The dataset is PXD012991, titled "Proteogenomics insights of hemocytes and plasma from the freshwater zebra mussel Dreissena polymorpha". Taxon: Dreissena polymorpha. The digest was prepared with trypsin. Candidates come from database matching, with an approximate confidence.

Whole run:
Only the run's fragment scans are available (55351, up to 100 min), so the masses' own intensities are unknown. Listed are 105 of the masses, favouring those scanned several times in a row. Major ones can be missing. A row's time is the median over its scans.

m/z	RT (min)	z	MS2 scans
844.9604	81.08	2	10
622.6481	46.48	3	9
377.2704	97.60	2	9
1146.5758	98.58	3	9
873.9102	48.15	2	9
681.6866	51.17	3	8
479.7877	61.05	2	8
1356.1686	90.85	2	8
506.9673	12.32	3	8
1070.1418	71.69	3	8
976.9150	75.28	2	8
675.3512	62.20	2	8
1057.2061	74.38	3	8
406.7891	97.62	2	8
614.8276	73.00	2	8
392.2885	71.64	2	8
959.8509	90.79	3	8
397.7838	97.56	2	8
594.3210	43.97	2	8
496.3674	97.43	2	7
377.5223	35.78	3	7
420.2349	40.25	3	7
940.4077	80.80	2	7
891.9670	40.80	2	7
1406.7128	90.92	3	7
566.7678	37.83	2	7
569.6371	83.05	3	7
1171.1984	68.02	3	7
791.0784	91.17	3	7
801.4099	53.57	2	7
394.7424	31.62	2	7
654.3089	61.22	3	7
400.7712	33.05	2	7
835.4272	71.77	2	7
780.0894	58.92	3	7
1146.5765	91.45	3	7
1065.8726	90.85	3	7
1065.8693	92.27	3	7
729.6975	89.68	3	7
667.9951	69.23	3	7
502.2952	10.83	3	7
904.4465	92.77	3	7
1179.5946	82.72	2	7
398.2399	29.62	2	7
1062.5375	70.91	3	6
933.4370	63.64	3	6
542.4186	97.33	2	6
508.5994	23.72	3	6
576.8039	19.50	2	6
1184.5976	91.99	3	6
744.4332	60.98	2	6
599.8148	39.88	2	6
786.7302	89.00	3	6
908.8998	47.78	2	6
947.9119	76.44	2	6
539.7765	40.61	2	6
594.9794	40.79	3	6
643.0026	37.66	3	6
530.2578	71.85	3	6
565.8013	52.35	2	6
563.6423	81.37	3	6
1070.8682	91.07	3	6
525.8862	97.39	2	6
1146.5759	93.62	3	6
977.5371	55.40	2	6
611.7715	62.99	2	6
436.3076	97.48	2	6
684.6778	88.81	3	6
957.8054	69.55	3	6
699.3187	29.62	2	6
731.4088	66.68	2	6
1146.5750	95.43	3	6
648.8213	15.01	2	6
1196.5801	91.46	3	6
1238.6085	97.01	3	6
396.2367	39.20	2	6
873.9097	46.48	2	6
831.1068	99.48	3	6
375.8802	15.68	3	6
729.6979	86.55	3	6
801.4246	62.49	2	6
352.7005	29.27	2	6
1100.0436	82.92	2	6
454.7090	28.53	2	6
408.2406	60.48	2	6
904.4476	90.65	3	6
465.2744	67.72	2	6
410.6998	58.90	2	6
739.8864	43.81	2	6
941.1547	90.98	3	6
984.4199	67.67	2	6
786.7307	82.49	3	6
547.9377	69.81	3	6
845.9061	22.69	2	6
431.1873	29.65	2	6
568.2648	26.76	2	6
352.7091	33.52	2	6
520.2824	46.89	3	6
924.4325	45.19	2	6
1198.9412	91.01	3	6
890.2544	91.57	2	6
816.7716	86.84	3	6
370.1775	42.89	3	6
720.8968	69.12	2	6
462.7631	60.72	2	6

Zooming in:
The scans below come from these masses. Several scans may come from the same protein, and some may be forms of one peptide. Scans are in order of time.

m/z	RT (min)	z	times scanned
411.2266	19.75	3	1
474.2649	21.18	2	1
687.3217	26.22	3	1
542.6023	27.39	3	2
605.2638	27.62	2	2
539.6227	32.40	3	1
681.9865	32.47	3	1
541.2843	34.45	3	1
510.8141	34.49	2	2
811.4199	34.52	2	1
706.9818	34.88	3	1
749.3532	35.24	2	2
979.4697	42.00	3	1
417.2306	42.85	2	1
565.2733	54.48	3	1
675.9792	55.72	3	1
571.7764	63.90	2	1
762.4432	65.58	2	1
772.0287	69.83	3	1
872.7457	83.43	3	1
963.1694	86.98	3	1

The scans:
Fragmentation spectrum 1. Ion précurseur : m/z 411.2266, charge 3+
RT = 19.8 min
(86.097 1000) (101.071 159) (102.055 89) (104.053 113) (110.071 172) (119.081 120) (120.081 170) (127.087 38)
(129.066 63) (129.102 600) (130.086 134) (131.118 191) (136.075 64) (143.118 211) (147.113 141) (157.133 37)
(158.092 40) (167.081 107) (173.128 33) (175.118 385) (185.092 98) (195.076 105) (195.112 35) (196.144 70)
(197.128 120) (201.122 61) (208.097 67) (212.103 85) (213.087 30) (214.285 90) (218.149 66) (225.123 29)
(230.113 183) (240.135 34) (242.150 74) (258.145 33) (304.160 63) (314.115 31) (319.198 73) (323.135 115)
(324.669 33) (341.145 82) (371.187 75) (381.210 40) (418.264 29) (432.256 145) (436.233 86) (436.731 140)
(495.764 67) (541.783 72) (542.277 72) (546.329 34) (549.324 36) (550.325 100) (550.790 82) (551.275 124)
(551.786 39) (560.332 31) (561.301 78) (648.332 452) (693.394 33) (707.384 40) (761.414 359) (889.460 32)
Ions assigned:
y1 +R	175.118
y2 +E	304.160
y3 +K	432.256
y4 +E	561.301
y5 +S	648.332
y5^2	324.669
y6 +L	761.414
y6^2	381.210
y8^2 +TQ	495.764
b2 +LQ	242.150
y1-NH3	158.092
y7-H2O^2	436.233
y7-NH3^2	436.731
y9-H2O^2	550.790
y9-NH3^2	551.275
b2-NH3	225.123
internal LS-CO	173.128
internal LS	201.122
internal QT-H2O	212.103
internal QT	230.113
internal EK-H2O	240.135
internal EK	258.145
imm. L/I	86.097
imm. Q	101.071
imm. E	102.055
Possible sequences:
1. LQTQLSEKER, probability 0.99

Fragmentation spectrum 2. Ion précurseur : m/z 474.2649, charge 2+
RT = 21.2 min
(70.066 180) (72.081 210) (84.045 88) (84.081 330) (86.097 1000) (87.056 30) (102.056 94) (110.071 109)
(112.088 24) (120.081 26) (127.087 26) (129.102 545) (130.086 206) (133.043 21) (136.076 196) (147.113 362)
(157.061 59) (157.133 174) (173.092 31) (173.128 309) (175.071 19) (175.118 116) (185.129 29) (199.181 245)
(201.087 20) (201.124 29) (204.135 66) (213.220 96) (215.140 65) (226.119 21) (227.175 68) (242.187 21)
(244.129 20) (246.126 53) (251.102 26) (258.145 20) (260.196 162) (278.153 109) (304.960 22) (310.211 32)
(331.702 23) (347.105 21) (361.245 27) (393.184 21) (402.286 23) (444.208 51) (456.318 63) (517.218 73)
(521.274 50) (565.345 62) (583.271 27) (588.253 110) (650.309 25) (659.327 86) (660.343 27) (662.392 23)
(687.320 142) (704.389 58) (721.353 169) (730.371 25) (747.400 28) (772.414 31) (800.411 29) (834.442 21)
Ions assigned:
y1 +K	147.113
y2 +M	278.153
y3 +D	393.184
y4 +K	521.274
y6 +AE	721.353
y7 +L	834.442
b2 +LL	227.175
y1-H2O	129.102
y1-NH3	130.086
a2	199.181
internal AEKD	444.208
imm. E-H2O	84.045
imm. K-NH3	84.081
imm. L/I	86.097
imm. E	102.056
Possible sequences:
1. LLAEKDMK, probability 0.99

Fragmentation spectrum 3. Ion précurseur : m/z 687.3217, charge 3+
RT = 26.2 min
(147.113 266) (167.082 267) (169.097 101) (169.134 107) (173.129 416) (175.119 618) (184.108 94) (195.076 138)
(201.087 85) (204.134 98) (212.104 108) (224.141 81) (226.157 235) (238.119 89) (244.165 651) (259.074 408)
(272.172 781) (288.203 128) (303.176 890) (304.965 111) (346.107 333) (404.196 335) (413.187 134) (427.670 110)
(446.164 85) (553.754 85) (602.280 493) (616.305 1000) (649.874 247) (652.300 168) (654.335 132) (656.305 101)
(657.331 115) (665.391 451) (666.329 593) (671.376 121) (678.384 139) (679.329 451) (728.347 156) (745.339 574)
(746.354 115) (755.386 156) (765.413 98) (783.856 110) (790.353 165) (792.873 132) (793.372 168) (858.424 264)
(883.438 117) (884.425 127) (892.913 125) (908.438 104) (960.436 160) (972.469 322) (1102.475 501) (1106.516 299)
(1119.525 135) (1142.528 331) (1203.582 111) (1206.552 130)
Ions assigned:
y1 +K	147.113
y2 +P	244.165
y3 +C[Carbamidomethyl]	404.196
y5 +HL	654.335
y6 +T	755.386
y7 +Q	883.438
y12^2	728.347
y13^2 +E	792.873
y13-H2O^2	783.856
b2-CH4SO	212.104
b2-NH3	259.074
b3-NH3	346.107
y13^2+i	793.372
Possible sequences:
1. QM[Oxidation]SIEAEEDKQTHLC[Carbamidomethyl]PK, probability 0.99

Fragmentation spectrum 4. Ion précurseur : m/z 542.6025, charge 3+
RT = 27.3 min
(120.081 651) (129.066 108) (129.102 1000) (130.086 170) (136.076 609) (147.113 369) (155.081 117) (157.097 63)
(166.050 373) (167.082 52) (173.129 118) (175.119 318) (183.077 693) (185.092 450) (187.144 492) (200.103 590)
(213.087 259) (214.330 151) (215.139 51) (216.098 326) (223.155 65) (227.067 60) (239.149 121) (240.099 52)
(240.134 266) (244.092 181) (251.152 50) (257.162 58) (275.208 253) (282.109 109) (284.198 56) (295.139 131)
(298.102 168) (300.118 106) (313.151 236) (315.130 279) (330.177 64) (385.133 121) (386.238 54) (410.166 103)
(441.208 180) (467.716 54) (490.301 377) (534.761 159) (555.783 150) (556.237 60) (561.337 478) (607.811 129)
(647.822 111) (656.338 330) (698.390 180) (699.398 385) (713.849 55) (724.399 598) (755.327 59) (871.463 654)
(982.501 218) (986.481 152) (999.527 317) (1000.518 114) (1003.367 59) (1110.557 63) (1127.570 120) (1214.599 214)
Ions assigned:
y1 +K	147.113
y2 +K	275.208
y4 +SQ	490.301
y5 +A	561.337
y6 +Y	724.399
y7 +F	871.463
y8 +Q	999.527
y9 +Q	1127.570
y10^2 +S	607.811
y11^2 +P	656.338
y12^2 +D	713.849
b2 +AQ	200.103
b3 +D	315.130
b7	755.327
y1-H2O	129.102
y1-NH3	130.086
y3-NH3	386.238
y8-NH3	982.501
y9-NH3	1110.557
y9-NH3^2	555.783
y11-NH3^2	647.822
b2-NH3	183.077
b3-NH3	298.102
internal PS-CO	157.097
internal PS-H2O	167.082
internal PS	185.092
internal DP	213.087
internal SQ	216.098
internal QD	244.092
internal QK	257.162
internal DPS-H2O	282.109
internal PSQ-H2O	295.139
internal DPS	300.118
internal PSQ	313.151
internal PSQQ	441.208
imm. F	120.081
imm. Y	136.076
Possible sequences:
1. AQDPSQQFYASQKK, probability 0.99

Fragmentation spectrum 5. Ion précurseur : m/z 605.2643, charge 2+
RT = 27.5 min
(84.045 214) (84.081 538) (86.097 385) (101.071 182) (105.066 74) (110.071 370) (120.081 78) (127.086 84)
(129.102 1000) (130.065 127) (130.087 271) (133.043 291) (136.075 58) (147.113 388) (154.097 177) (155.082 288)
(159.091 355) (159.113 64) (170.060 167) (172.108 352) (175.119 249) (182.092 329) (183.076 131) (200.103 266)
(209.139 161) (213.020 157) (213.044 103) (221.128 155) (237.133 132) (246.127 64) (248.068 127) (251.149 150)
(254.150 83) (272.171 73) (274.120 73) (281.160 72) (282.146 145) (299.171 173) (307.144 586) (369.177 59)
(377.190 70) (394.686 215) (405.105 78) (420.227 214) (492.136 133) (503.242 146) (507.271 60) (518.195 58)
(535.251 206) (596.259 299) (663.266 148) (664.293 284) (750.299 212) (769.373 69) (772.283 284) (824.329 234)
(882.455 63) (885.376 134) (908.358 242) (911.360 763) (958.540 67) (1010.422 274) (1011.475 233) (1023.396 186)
Ions assigned:
y1 +K	147.113
y2 +C[Carbamidomethyl]	307.144
y3 +L	420.227
y4 +D	535.251
y5 +E	664.293
y6 +C[Carbamidomethyl]	824.329
y7 +S	911.360
y8 +V	1010.422
b2 +QA	200.103
b3 +V	299.171
y1-H2O	129.102
y1-NH3	130.087
b2-H2O	182.092
b2-NH3	183.076
b3-H2O	281.160
b3-NH3	282.146
b4-NH3	369.177
b7-H2O	772.283
b8-H2O	885.376
a1	101.071
a2	172.108
prec-H2O^2	596.259
internal LC[Carbamidomethyl]-CO	246.127
internal SC[Carbamidomethyl]	248.068
internal LC[Carbamidomethyl]	274.120
internal C[Carbamidomethyl]ED	405.105
internal SC[Carbamidomethyl]ED	492.136
internal C[Carbamidomethyl]EDL	518.195
imm. E-H2O	84.045
imm. K-NH3	84.081
imm. L/I	86.097
imm. C(cam)	133.043
Possible sequences:
1. QAVSC[Carbamidomethyl]EDLC[Carbamidomethyl]K, probability 0.99

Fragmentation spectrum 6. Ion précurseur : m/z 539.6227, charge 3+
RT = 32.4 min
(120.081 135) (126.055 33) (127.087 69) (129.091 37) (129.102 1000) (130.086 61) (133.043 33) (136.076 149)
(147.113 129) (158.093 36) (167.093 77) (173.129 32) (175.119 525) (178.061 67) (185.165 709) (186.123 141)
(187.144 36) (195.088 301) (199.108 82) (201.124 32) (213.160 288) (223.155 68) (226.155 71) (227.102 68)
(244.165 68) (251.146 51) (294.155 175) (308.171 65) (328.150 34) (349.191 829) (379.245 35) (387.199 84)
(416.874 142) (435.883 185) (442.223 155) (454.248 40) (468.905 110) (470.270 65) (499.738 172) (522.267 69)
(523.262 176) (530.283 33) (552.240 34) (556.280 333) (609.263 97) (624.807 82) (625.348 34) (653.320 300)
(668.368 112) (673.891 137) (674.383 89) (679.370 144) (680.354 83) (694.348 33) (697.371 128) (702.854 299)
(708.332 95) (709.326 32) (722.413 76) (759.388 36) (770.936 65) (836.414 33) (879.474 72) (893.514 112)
Ions assigned:
y1 +R	175.119
y3 +PD	387.199
y6 +GPR	697.371
y6^2	349.191
y8^2 +AD	442.223
y9^2 +D	499.738
y10^2 +I	556.280
y11^2 +H	624.807
y12^2 +G	653.320
y12^3	435.883
y13^2 +V	702.854
y13^3	468.905
y14^2 +I	759.388
b2 +VI	213.160
y1-NH3	158.093
y6-H2O	679.370
y6-NH3	680.354
a2	185.165
internal GH-CO	167.093
internal GH	195.088
internal VGH	294.155
internal GHI	308.171
Possible sequences:
1. VIVGHIDADGPRPDR, probability 0.99

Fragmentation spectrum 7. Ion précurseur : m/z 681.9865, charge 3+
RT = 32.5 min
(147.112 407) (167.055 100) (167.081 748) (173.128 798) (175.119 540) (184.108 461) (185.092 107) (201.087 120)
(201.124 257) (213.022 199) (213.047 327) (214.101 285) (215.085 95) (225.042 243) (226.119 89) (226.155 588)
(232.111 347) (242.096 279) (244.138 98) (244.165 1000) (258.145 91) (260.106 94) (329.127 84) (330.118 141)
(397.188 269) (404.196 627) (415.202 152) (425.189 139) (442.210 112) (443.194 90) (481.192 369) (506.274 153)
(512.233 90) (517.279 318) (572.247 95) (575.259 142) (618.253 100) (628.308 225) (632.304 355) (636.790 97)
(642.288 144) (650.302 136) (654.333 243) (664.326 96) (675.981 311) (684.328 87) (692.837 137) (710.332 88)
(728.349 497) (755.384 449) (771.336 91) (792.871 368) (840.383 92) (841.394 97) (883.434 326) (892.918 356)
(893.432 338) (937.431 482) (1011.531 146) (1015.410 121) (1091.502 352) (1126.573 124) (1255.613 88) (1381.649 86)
Against scan 3, this peptide measures about 16.01 Da lighter. The peaks in common include scan 3's y1, y2, y3, y5, y6, y7, y12^2 and y13^2.
Ions assigned:
y1 +K	147.112
y2 +P	244.165
y3 +C[Carbamidomethyl]	404.196
y4 +L	517.279
y5 +H	654.333
y6 +T	755.384
y7 +Q	883.434
y8 +K	1011.531
y8^2	506.274
y9 +D	1126.573
y10 +E	1255.613
y10^2	628.308
y11^2 +E	692.837
y12^2 +A	728.349
y13^2 +E	792.871
y15^2 +SI	892.918
b2 +QM	260.106
y2-H2O	226.155
y11-NH3^2	684.328
b2-H2O	242.096
b3-H2O	329.127
b3-NH3	330.118
b4-H2O	442.210
b4-NH3	443.194
b5-NH3	572.247
b6-H2O	642.288
b7-H2O	771.336
b9-H2O	1015.410
a2	232.111
prec-H2O^3	675.981
internal SI-CO	173.128
internal EA	201.087
internal SI	201.124
Possible sequences:
1. QMSIEAEEDKQTHLC[Carbamidomethyl]PK, probability 0.99

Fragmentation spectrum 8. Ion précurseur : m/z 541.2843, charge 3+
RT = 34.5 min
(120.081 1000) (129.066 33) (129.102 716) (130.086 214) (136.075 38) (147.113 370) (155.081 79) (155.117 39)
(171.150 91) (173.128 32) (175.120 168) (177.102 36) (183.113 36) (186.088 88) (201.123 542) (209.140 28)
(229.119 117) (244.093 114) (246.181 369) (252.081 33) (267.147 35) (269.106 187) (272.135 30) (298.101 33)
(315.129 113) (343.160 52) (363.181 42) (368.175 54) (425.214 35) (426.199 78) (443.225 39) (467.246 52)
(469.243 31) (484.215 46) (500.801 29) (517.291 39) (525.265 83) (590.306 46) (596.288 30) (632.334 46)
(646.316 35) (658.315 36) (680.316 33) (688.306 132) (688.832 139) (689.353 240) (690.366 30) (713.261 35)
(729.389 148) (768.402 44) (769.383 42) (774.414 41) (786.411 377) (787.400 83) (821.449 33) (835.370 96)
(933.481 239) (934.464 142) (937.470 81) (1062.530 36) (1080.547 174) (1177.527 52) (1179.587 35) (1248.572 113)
Ions assigned:
y1 +K	147.113
y2 +V	246.181
y5 +DRD	632.334
y6 +P	729.389
y7 +G	786.411
y8 +F	933.481
y8^2	467.246
y9 +F	1080.547
y10^2 +V	590.306
b4	443.225
b6 +VF	689.353
b12^2	688.832
y1-H2O	129.102
y1-NH3	130.086
y7-H2O	768.402
y7-NH3	769.383
y9-H2O	1062.530
y11-NH3^2	646.316
b2-NH3	183.113
b4-H2O	425.214
b4-NH3	426.199
b5-NH3	525.265
b12-NH3^2	680.316
internal GP	155.081
internal AN	186.088
internal EV-CO	201.123
internal EV	229.119
internal NE	244.093
internal DR	272.135
internal ANE	315.129
internal NEV	343.160
internal PDRD	484.215
imm. F	120.081
Possible sequences:
1. KANEVFFGPDRDVK, probability 0.99

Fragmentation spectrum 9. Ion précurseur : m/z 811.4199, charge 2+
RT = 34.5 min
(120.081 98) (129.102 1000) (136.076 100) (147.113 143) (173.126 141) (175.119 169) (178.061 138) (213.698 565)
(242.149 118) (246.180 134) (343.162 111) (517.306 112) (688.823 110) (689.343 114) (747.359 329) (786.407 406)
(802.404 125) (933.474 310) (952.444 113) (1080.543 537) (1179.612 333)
The same neutral mass as scan 8, in a different charge state and at about the same time. The peaks in common include that scan's b12^2, y1, y2, y7, y8 and y9.
Ions assigned:
y1 +K	147.113
y2 +V	246.180
y4 +RD	517.306
y7 +GPD	786.407
y8 +F	933.474
y9 +F	1080.543
y10 +V	1179.612
b12^2	688.823
y1-H2O	129.102
prec-H2O^2	802.404
internal NEV	343.162
imm. F	120.081
Possible sequences:
1. KANEVFFGPDRDVK, probability 0.99

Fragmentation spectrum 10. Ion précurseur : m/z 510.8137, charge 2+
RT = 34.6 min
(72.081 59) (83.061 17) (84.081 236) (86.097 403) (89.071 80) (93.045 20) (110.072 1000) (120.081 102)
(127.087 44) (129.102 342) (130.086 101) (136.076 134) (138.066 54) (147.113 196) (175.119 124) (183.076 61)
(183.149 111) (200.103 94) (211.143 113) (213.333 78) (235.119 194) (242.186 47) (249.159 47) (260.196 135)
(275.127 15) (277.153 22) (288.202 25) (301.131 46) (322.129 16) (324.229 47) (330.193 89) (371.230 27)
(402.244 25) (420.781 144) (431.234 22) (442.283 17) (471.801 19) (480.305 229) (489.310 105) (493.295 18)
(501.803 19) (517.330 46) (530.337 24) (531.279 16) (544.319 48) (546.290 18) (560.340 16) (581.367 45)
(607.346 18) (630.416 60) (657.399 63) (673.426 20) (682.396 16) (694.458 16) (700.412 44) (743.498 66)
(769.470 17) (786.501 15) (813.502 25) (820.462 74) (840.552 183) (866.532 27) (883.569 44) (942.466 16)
Ions assigned:
y1 +K	147.113
y2 +L	260.196
y4 +K[Carbamyl]E	560.340
y5 +I	673.426
y6 +L	786.501
y7 +P	883.569
y7^2	442.283
b2 +HP	235.119
y1-H2O	129.102
y1-NH3	130.086
y2-H2O	242.186
y3-H2O	371.230
y6-NH3	769.470
y7-NH3	866.532
b3-H2O	330.193
prec-H2O^2	501.803
internal PL-CO	183.149
internal PL	211.143
internal PLI	324.229
imm. K-NH3	84.081
imm. L/I	86.097
imm. H	110.072
Possible sequences:
1. HPLIK[Carbamyl]ELK, probability 0.90

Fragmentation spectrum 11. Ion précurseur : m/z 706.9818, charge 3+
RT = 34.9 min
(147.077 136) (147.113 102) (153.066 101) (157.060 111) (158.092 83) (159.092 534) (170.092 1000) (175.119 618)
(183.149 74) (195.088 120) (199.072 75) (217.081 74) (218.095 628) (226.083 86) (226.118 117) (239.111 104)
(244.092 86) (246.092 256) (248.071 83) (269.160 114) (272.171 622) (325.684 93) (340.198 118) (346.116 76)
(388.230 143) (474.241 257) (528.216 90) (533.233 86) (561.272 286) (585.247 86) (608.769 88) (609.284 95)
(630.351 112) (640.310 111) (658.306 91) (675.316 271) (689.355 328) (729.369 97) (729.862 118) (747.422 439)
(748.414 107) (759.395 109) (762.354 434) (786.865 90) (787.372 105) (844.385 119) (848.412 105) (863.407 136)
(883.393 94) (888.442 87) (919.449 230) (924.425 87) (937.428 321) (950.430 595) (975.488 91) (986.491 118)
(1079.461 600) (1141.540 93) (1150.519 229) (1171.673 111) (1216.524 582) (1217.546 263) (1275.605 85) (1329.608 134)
Ions assigned:
y1 +R	175.119
y5	474.241
y6 +S	561.272
y7 +N	675.316
y8 +S	762.354
y9 +T	863.407
y10 +S	950.430
y11 +E	1079.461
y12 +H	1216.524
y12^2	608.769
y13 +L	1329.608
y14^2 +K	729.369
y15^2 +D	786.865
y16^2 +D	844.385
y17^2 +W	937.428
b2 +NM	246.092
b9^2	585.247
y1-NH3	158.092
a2	218.095
internal ES-H2O	199.072
internal ES	217.081
imm. W	159.092
y15^2+i	787.372
Possible sequences:
1. NMWDDKLHESTSNSGGQGR, probability 0.99

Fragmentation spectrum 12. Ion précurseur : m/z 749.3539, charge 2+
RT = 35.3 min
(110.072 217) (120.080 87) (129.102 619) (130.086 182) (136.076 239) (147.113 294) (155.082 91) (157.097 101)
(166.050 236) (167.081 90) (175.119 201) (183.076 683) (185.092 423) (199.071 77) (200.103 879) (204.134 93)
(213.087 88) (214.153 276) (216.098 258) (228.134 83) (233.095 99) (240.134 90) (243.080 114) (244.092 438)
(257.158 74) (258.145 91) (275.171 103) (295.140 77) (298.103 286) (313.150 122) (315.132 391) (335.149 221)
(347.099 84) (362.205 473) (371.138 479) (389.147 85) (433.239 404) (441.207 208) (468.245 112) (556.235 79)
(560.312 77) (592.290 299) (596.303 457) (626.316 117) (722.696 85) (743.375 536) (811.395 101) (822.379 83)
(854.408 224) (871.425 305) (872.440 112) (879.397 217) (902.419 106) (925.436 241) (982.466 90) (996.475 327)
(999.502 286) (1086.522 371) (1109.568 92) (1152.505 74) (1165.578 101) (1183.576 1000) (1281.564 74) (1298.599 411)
Compared with scan 4, this peptide measures about 128.09 Da lighter. Shared peaks include scan 4's b2, b3 and y1. Moved by the same mass: that scan's y4 to 362.205 (y3 here), y5 to 433.239 (y4 here), y6 to 596.303 (y5 here), y7 to 743.375 (y6 here), y8 to 871.425 (y7 here).
Ions assigned:
y1 +K	147.113
y2 +Q	275.171
y3 +S	362.205
y4 +A	433.239
y5 +Y	596.303
y6 +F	743.375
y7 +Q	871.425
y8 +Q	999.502
y9 +S	1086.522
y10 +P	1183.576
y10^2	592.290
y11 +D	1298.599
b2 +AQ	200.103
b3 +D	315.132
y1-H2O	129.102
y1-NH3	130.086
y2-NH3	258.145
y7-NH3	854.408
y8-NH3	982.466
y10-H2O	1165.578
y11-NH3	1281.564
b2-NH3	183.076
b3-NH3	298.103
internal PS-CO	157.097
internal PS-H2O	167.081
internal PS	185.092
internal DP	213.087
internal SQ	216.098
internal QD	244.092
internal PSQ-H2O	295.140
internal PSQ	313.150
internal PSQQ	441.207
imm. F	120.080
imm. Y	136.076
Possible sequences:
1. AQDPSQQFYASQK, probability 0.99

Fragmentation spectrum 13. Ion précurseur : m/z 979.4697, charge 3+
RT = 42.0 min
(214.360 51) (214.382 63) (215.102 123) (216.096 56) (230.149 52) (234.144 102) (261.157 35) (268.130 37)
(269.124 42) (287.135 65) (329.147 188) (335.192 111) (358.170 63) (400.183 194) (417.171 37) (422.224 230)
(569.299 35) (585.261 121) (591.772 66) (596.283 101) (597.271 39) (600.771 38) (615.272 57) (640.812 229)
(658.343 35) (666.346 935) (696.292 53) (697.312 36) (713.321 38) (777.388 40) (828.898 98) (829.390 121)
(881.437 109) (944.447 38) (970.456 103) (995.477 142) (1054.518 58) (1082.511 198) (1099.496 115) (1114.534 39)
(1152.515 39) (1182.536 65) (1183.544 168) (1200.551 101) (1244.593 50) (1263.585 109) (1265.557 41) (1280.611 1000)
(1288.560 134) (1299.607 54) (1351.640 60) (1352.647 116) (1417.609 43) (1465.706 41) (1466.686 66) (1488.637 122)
Ions assigned:
y2 +SK	234.144
y3 +T	335.192
y4 +S	422.224
y5 +F	569.299
y6 +P	666.346
y8 +SQ	881.437
y9 +N	995.477
y10 +S	1082.511
y11 +T	1183.544
y12 +P	1280.611
y12^2	640.812
y13 +A	1351.640
y14 +N	1465.706
b2 +DV	215.102
b3 +N	329.147
b4 +A	400.183
b6 +NA	585.261
b7 +Q	713.321
b9 +KE	970.456
b10 +E	1099.496
b11 +T	1200.551
b11^2	600.771
b12 +V	1299.607
b16^2	828.898
y7-NH3	777.388
y12-NH3	1263.585
b7-NH3	696.292
b11-H2O	1182.536
b11-H2O^2	591.772
b13-H2O	1352.647
internal TN	216.096
internal ATN-H2O	269.124
internal ATN	287.135
internal ATNA	358.170
internal SNSQ	417.171
internal PTSNSQ	615.272
Possible sequences:
1. DVNANAQKEETVATNAPTSNSQPFSTSK, probability 0.99

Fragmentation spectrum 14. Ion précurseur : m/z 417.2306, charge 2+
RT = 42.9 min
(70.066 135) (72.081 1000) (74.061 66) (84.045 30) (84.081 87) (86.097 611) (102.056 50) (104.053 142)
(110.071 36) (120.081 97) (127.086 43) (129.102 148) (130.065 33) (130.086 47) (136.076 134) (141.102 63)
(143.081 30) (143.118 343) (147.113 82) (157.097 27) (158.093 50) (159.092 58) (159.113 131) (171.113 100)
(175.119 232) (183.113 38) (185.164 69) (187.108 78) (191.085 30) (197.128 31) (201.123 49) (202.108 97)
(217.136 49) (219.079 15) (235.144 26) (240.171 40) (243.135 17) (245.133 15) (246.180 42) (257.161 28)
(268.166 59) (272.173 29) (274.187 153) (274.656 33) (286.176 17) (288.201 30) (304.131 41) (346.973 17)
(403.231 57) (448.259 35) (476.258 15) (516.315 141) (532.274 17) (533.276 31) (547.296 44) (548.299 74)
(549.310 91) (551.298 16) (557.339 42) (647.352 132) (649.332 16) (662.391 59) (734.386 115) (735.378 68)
Ions assigned:
y1 +R	175.119
y2 +V	274.187
y3 +E	403.231
y4 +L	516.315
y5 +M	647.352
y6 +S	734.386
b2 +VS	187.108
y1-NH3	158.093
y2-NH3	257.161
a2	159.113
internal SM-CO	191.085
internal ML-CO	217.136
internal SM	219.079
internal LE	243.135
internal ML	245.133
imm. V	72.081
imm. E-H2O	84.045
imm. L/I	86.097
imm. E	102.056
imm. M	104.053
Possible sequences:
1. VSMLEVR, probability 0.99

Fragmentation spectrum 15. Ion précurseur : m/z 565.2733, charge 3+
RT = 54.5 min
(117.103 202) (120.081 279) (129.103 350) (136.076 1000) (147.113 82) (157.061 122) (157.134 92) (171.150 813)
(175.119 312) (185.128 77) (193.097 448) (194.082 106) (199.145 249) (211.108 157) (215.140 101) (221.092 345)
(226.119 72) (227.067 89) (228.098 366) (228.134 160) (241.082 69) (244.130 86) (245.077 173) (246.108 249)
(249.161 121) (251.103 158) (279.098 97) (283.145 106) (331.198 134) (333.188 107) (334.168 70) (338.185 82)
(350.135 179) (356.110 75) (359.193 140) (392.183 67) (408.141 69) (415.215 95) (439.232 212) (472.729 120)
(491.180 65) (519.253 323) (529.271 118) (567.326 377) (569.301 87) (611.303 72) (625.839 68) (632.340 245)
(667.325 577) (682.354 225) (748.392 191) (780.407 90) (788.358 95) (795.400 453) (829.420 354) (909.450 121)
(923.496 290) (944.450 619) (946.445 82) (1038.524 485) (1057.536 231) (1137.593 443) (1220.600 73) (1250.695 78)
Ions assigned:
y1 +R	175.119
y2 +Y	338.185
y3 +T	439.232
y4 +K	567.326
y5 +D	682.354
y6 +F	829.420
y6^2	415.215
y7 +D	944.450
y7^2	472.729
y8 +L	1057.536
y8^2	529.271
y9 +Y	1220.600
b2 +VQ	228.134
y12-NH3^2	788.358
b2-NH3	211.108
internal DYL	392.183
internal EDY	408.141
imm. F	120.081
imm. Y	136.076
Possible sequences:
1. VQEDYLDFDKTYR at M+2, probability 0.99

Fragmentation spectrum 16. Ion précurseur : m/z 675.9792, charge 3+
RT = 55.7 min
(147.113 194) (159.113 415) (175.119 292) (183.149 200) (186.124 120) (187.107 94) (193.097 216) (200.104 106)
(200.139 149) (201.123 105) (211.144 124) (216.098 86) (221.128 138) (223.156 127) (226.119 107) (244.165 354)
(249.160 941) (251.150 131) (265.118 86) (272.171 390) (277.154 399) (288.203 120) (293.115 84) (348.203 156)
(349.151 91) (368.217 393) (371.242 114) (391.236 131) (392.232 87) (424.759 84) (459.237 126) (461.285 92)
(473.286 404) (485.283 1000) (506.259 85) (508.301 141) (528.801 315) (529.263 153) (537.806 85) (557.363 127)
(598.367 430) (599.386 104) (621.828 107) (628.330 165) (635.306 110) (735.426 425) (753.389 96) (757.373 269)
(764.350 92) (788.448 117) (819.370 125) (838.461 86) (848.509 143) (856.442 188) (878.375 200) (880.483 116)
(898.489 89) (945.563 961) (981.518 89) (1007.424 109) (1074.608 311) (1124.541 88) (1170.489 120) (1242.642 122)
Ions assigned:
y1 +K	147.113
y2 +P	244.165
y3 +F	391.236
y4 +D	506.259
y5 +E	635.306
y6 +E	764.350
y7 +N	878.375
y8 +E	1007.424
y9 +Y	1170.489
b5	529.263
b6 +V	628.330
b7 +E	757.373
b8 +V	856.442
b2-H2O	226.119
Possible sequences:
1. KDEGVVEVYENEEDFPK, probability 0.99

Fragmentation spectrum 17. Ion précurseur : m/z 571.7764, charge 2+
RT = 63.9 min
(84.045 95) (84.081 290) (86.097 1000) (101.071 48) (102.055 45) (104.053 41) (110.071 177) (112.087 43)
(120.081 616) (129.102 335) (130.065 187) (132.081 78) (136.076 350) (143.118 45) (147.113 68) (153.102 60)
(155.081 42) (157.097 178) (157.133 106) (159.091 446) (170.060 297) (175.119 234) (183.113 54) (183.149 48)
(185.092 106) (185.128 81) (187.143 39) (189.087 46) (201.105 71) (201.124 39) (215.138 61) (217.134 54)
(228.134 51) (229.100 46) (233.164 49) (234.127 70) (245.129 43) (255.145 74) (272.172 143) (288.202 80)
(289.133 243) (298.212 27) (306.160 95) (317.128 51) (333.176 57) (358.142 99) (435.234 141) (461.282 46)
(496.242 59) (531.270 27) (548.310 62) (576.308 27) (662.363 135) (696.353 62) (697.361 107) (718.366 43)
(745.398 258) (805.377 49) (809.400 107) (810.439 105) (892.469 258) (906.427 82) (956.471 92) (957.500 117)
Ions assigned:
y1 +R	175.119
y2 +P	272.172
y3 +Y	435.234
y5 +NL	662.363
y6 +M[Oxidation]	809.400
y7 +F	956.471
y2-NH3	255.145
y6-CH4SO	745.398
y7-CH4SO	892.469
a2	306.160
internal NL	228.134
imm. L/I	86.097
imm. M	104.053
imm. R-NH3	112.087
imm. F	120.081
imm. Y	136.076
imm. W	159.091
Possible sequences:
1. WFM[Oxidation]NLYPR, probability 0.99

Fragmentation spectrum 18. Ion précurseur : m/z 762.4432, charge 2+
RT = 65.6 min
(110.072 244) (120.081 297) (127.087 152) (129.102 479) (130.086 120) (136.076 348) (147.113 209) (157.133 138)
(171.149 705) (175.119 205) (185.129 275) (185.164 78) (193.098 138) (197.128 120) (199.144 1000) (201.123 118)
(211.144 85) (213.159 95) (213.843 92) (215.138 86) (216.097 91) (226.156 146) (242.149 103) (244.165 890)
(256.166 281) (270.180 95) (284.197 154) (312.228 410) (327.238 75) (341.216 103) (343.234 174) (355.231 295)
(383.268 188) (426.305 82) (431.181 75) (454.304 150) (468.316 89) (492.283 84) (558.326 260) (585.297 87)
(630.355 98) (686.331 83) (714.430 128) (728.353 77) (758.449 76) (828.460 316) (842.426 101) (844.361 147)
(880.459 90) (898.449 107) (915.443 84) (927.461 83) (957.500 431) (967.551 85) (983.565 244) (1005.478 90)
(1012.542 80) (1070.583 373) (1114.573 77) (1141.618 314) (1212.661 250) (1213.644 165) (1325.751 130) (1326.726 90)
Ions assigned:
y1 +K	147.113
y2 +P	244.165
y3 +V	343.234
y5 +SQ	558.326
y8 +NGV	828.460
y9 +E	957.500
y10 +L	1070.583
y11 +A	1141.618
y12 +A	1212.661
y13 +L	1325.751
b2 +VV	199.144
b3 +L	312.228
b4 +A	383.268
b5 +A	454.304
y1-H2O	129.102
y1-NH3	130.086
y2-H2O	226.156
a2	171.149
a5	426.305
internal LA-CO	157.133
internal LA	185.129
internal VL-CO	185.164
internal VP	197.128
internal VL	213.159
internal SQ	216.097
internal LAA	256.166
internal VLA	284.197
Possible sequences:
1. VVLAALENGVSQVPK, probability 0.99

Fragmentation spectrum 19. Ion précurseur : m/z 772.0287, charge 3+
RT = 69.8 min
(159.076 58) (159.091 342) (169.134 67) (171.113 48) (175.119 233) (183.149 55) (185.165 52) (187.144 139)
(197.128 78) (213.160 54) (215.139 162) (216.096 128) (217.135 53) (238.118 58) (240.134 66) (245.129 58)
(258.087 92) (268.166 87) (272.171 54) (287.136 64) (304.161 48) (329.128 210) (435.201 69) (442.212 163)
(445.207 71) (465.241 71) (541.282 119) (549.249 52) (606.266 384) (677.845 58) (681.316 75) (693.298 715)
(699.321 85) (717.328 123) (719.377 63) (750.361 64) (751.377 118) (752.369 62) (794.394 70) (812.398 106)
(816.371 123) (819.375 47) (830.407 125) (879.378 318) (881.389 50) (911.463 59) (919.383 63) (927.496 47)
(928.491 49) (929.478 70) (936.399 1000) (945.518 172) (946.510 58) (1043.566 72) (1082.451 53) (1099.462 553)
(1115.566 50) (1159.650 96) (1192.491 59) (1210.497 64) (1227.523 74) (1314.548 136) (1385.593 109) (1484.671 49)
Ions assigned:
y1 +R	175.119
y2 +E	304.161
y3 +M	435.201
y4 +N	549.249
y5 +G	606.266
y6 +S	693.298
y7 +W	879.378
y8 +G	936.399
y9 +Y	1099.462
y10 +Q	1227.523
y11 +S	1314.548
y12 +A	1385.593
y13 +V	1484.671
b2 +LT	215.139
b7	717.328
b8 +L	830.407
b9 +V	929.478
y2-NH3	287.136
y10-NH3	1210.497
b2-H2O	197.128
b8-H2O	812.398
b9-H2O	911.463
a2	187.144
internal AS	159.076
internal VA	171.113
internal LV-CO	185.165
internal LV	213.160
internal SQ	216.096
internal PC[Carbamidomethyl]A	329.128
internal PC[Carbamidomethyl]AL	442.212
internal PC[Carbamidomethyl]ALV	541.282
imm. W	159.091
Possible sequences:
1. LTSSPC[Carbamidomethyl]ALVASQYGWSGNMER, probability 0.99

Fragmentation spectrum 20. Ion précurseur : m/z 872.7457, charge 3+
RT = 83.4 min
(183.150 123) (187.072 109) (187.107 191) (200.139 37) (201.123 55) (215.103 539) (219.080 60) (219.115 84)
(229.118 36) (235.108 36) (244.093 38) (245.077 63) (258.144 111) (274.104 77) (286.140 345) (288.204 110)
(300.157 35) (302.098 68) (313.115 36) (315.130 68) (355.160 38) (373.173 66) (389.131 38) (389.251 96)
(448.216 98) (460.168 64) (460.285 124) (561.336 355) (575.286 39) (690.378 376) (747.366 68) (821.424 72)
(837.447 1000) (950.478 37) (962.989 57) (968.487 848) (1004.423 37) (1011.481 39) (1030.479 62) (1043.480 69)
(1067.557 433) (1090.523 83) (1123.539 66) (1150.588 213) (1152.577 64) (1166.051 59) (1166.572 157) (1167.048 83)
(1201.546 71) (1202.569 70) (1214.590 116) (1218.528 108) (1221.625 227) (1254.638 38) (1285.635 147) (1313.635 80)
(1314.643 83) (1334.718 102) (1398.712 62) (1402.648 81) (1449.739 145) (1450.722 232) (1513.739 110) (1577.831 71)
Ions assigned:
y2 +LR	288.204
y3 +T	389.251
y4 +A	460.285
y5 +T	561.336
y6 +E	690.378
y7 +F	837.447
y8 +M	968.487
y9 +V	1067.557
y10 +M[Oxidation]	1214.590
y11 +A	1285.635
y12 +L	1398.712
y13 +D	1513.739
y14^2 +K	821.424
y21^2	1166.051
b2 +VD	215.103
b3 +A	286.140
b4 +S	373.173
y8-H2O	950.478
y10-CH4SO	1150.588
y11-CH4SO	1221.625
y12-CH4SO	1334.718
y13-CH4SO	1449.739
y14-CH4SO	1577.831
b4-H2O	355.160
a2	187.107
a3	258.144
internal DA	187.072
internal AK	200.139
internal DL-CO	201.123
internal AM[Oxidation]	219.080
internal DL	229.118
internal ED	245.077
internal DAS	274.104
internal DLA	300.157
internal GED	302.098
internal SGED	389.131
Possible sequences:
1. VDASGEDETAKDLAM[Oxidation]VMFETATLR, probability 0.99

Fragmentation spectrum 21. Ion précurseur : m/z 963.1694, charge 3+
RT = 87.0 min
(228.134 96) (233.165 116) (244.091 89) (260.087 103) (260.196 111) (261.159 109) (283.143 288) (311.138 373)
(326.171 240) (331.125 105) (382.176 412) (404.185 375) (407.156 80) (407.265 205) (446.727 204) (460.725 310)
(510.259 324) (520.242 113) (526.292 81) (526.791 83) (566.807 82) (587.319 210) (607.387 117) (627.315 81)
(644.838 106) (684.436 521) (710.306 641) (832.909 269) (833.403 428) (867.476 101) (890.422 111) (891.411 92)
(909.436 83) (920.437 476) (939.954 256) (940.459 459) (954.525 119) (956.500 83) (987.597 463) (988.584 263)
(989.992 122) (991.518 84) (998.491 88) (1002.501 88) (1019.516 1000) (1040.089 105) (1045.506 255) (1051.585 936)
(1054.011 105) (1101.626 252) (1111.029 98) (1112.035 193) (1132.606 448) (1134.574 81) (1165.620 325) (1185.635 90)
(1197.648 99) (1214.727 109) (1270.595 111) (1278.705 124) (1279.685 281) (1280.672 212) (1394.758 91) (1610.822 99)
Ions assigned:
y2 +LK	260.196
y3 +F	407.265
y5 +SI	607.387
y8 +SLM[Oxidation]	954.525
y9 +P	1051.585
y9^2	526.292
y10 +N	1165.620
y11 +L	1278.705
b6	710.306
b7^2 +P	404.185
b8 +L	920.437
b8^2	460.725
b9 +V	1019.516
b9^2	510.259
b10 +L	1132.606
b10^2	566.807
b11 +F	1279.685
y10-CH4SO	1101.626
b9-NH3	1002.501
a9	991.518
internal LN	228.134
internal LF-CO	233.165
internal EN	244.091
internal SGD	260.087
internal LF	261.159
internal SGDA	331.125
internal FSGD	407.156
y9^2+i	526.791
Possible sequences:
1. TLHDENPLVLFSGDALNPSLM[Oxidation]SIFLK, probability 0.99

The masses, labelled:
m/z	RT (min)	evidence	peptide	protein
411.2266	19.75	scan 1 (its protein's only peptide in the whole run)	LQTQLSEKER	PDZ domain-containing protein (A0A9D4BQH5) (rests on one peptide)
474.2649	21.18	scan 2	LLAEKDMK	Uncharacterized protein (A0A9D4EDT3)
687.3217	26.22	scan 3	QM[Oxidation]SIEAEEDKQTHLC[Carbamidomethyl]PK	Uncharacterized protein (A0A9D4EDT3)
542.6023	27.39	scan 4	AQDPSQQFYASQKK	Histidine kinase/HSP90-like ATPase domain-containing protein (A0A9D4MS56)
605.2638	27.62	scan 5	QAVSC[Carbamidomethyl]EDLC[Carbamidomethyl]K	Uncharacterized protein (A0A9D4LS72)
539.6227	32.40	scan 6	VIVGHIDADGPRPDR	Uncharacterized protein (A0A9D4KY49)
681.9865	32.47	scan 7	QMSIEAEEDKQTHLC[Carbamidomethyl]PK	Uncharacterized protein (A0A9D4EDT3)
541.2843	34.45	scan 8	KANEVFFGPDRDVK	Uncharacterized protein (A0A9D4HYY8)
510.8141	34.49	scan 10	HPLIK[Carbamyl]ELK	Histidine kinase/HSP90-like ATPase domain-containing protein (A0A9D4MS56)
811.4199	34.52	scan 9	KANEVFFGPDRDVK	Uncharacterized protein (A0A9D4HYY8)
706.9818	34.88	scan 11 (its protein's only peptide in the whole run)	NMWDDKLHESTSNSGGQGR	Uncharacterized protein (A0A9D4M6R9) (rests on one peptide)
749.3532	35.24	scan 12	AQDPSQQFYASQK	Histidine kinase/HSP90-like ATPase domain-containing protein (A0A9D4MS56)
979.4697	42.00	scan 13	DVNANAQKEETVATNAPTSNSQPFSTSK	Uncharacterized protein (A0A9D4EDT3)
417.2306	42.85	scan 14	VSMLEVR	Uncharacterized protein (A0A9D4LS72)
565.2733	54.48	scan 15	VQEDYLDFDKTYR at M+2	Uncharacterized protein (A0A9D4EDT3)
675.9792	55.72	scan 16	KDEGVVEVYENEEDFPK	Uncharacterized protein (A0A9D4HYY8)
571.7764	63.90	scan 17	WFM[Oxidation]NLYPR	Uncharacterized protein (A0A9D4HYY8)
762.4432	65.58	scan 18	VVLAALENGVSQVPK	Uncharacterized protein (A0A9D4EDT3)
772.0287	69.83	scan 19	LTSSPC[Carbamidomethyl]ALVASQYGWSGNMER	Histidine kinase/HSP90-like ATPase domain-containing protein (A0A9D4MS56)
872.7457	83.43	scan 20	VDASGEDETAKDLAM[Oxidation]VMFETATLR	Histidine kinase/HSP90-like ATPase domain-containing protein (A0A9D4MS56)
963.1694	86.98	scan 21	TLHDENPLVLFSGDALNPSLM[Oxidation]SIFLK	Uncharacterized protein (A0A9D4EDT3)

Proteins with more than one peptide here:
- Scans 2, 3, 7, 13, 15, 18 and 21: 6 peptides of Uncharacterized protein (DPMN_177718, A0A9D4EDT3). These scans cover residues 38-63, 362-376, 408-420, 519-546, 636-652 and 668-675 of its 724 residues.
- Scans 4, 10, 12, 19 and 20: 5 peptides of Histidine kinase/HSP90-like ATPase domain-containing protein (DPMN_005153, A0A9D4MS56). These scans cover residues 640-660, 670-683, 691-698 and 701-724 of its 798 residues.
- Scans 5 and 14: 2 peptides of Uncharacterized protein (DPMN_025889, A0A9D4LS72). These scans cover residues 42-48 and 177-186 of its 238 residues.
- Scans 8, 9, 16 and 17: 3 peptides of Uncharacterized protein (DPMN_044579, A0A9D4HYY8). These scans cover residues 34-50, 67-80 and 104-111 of its 169 residues.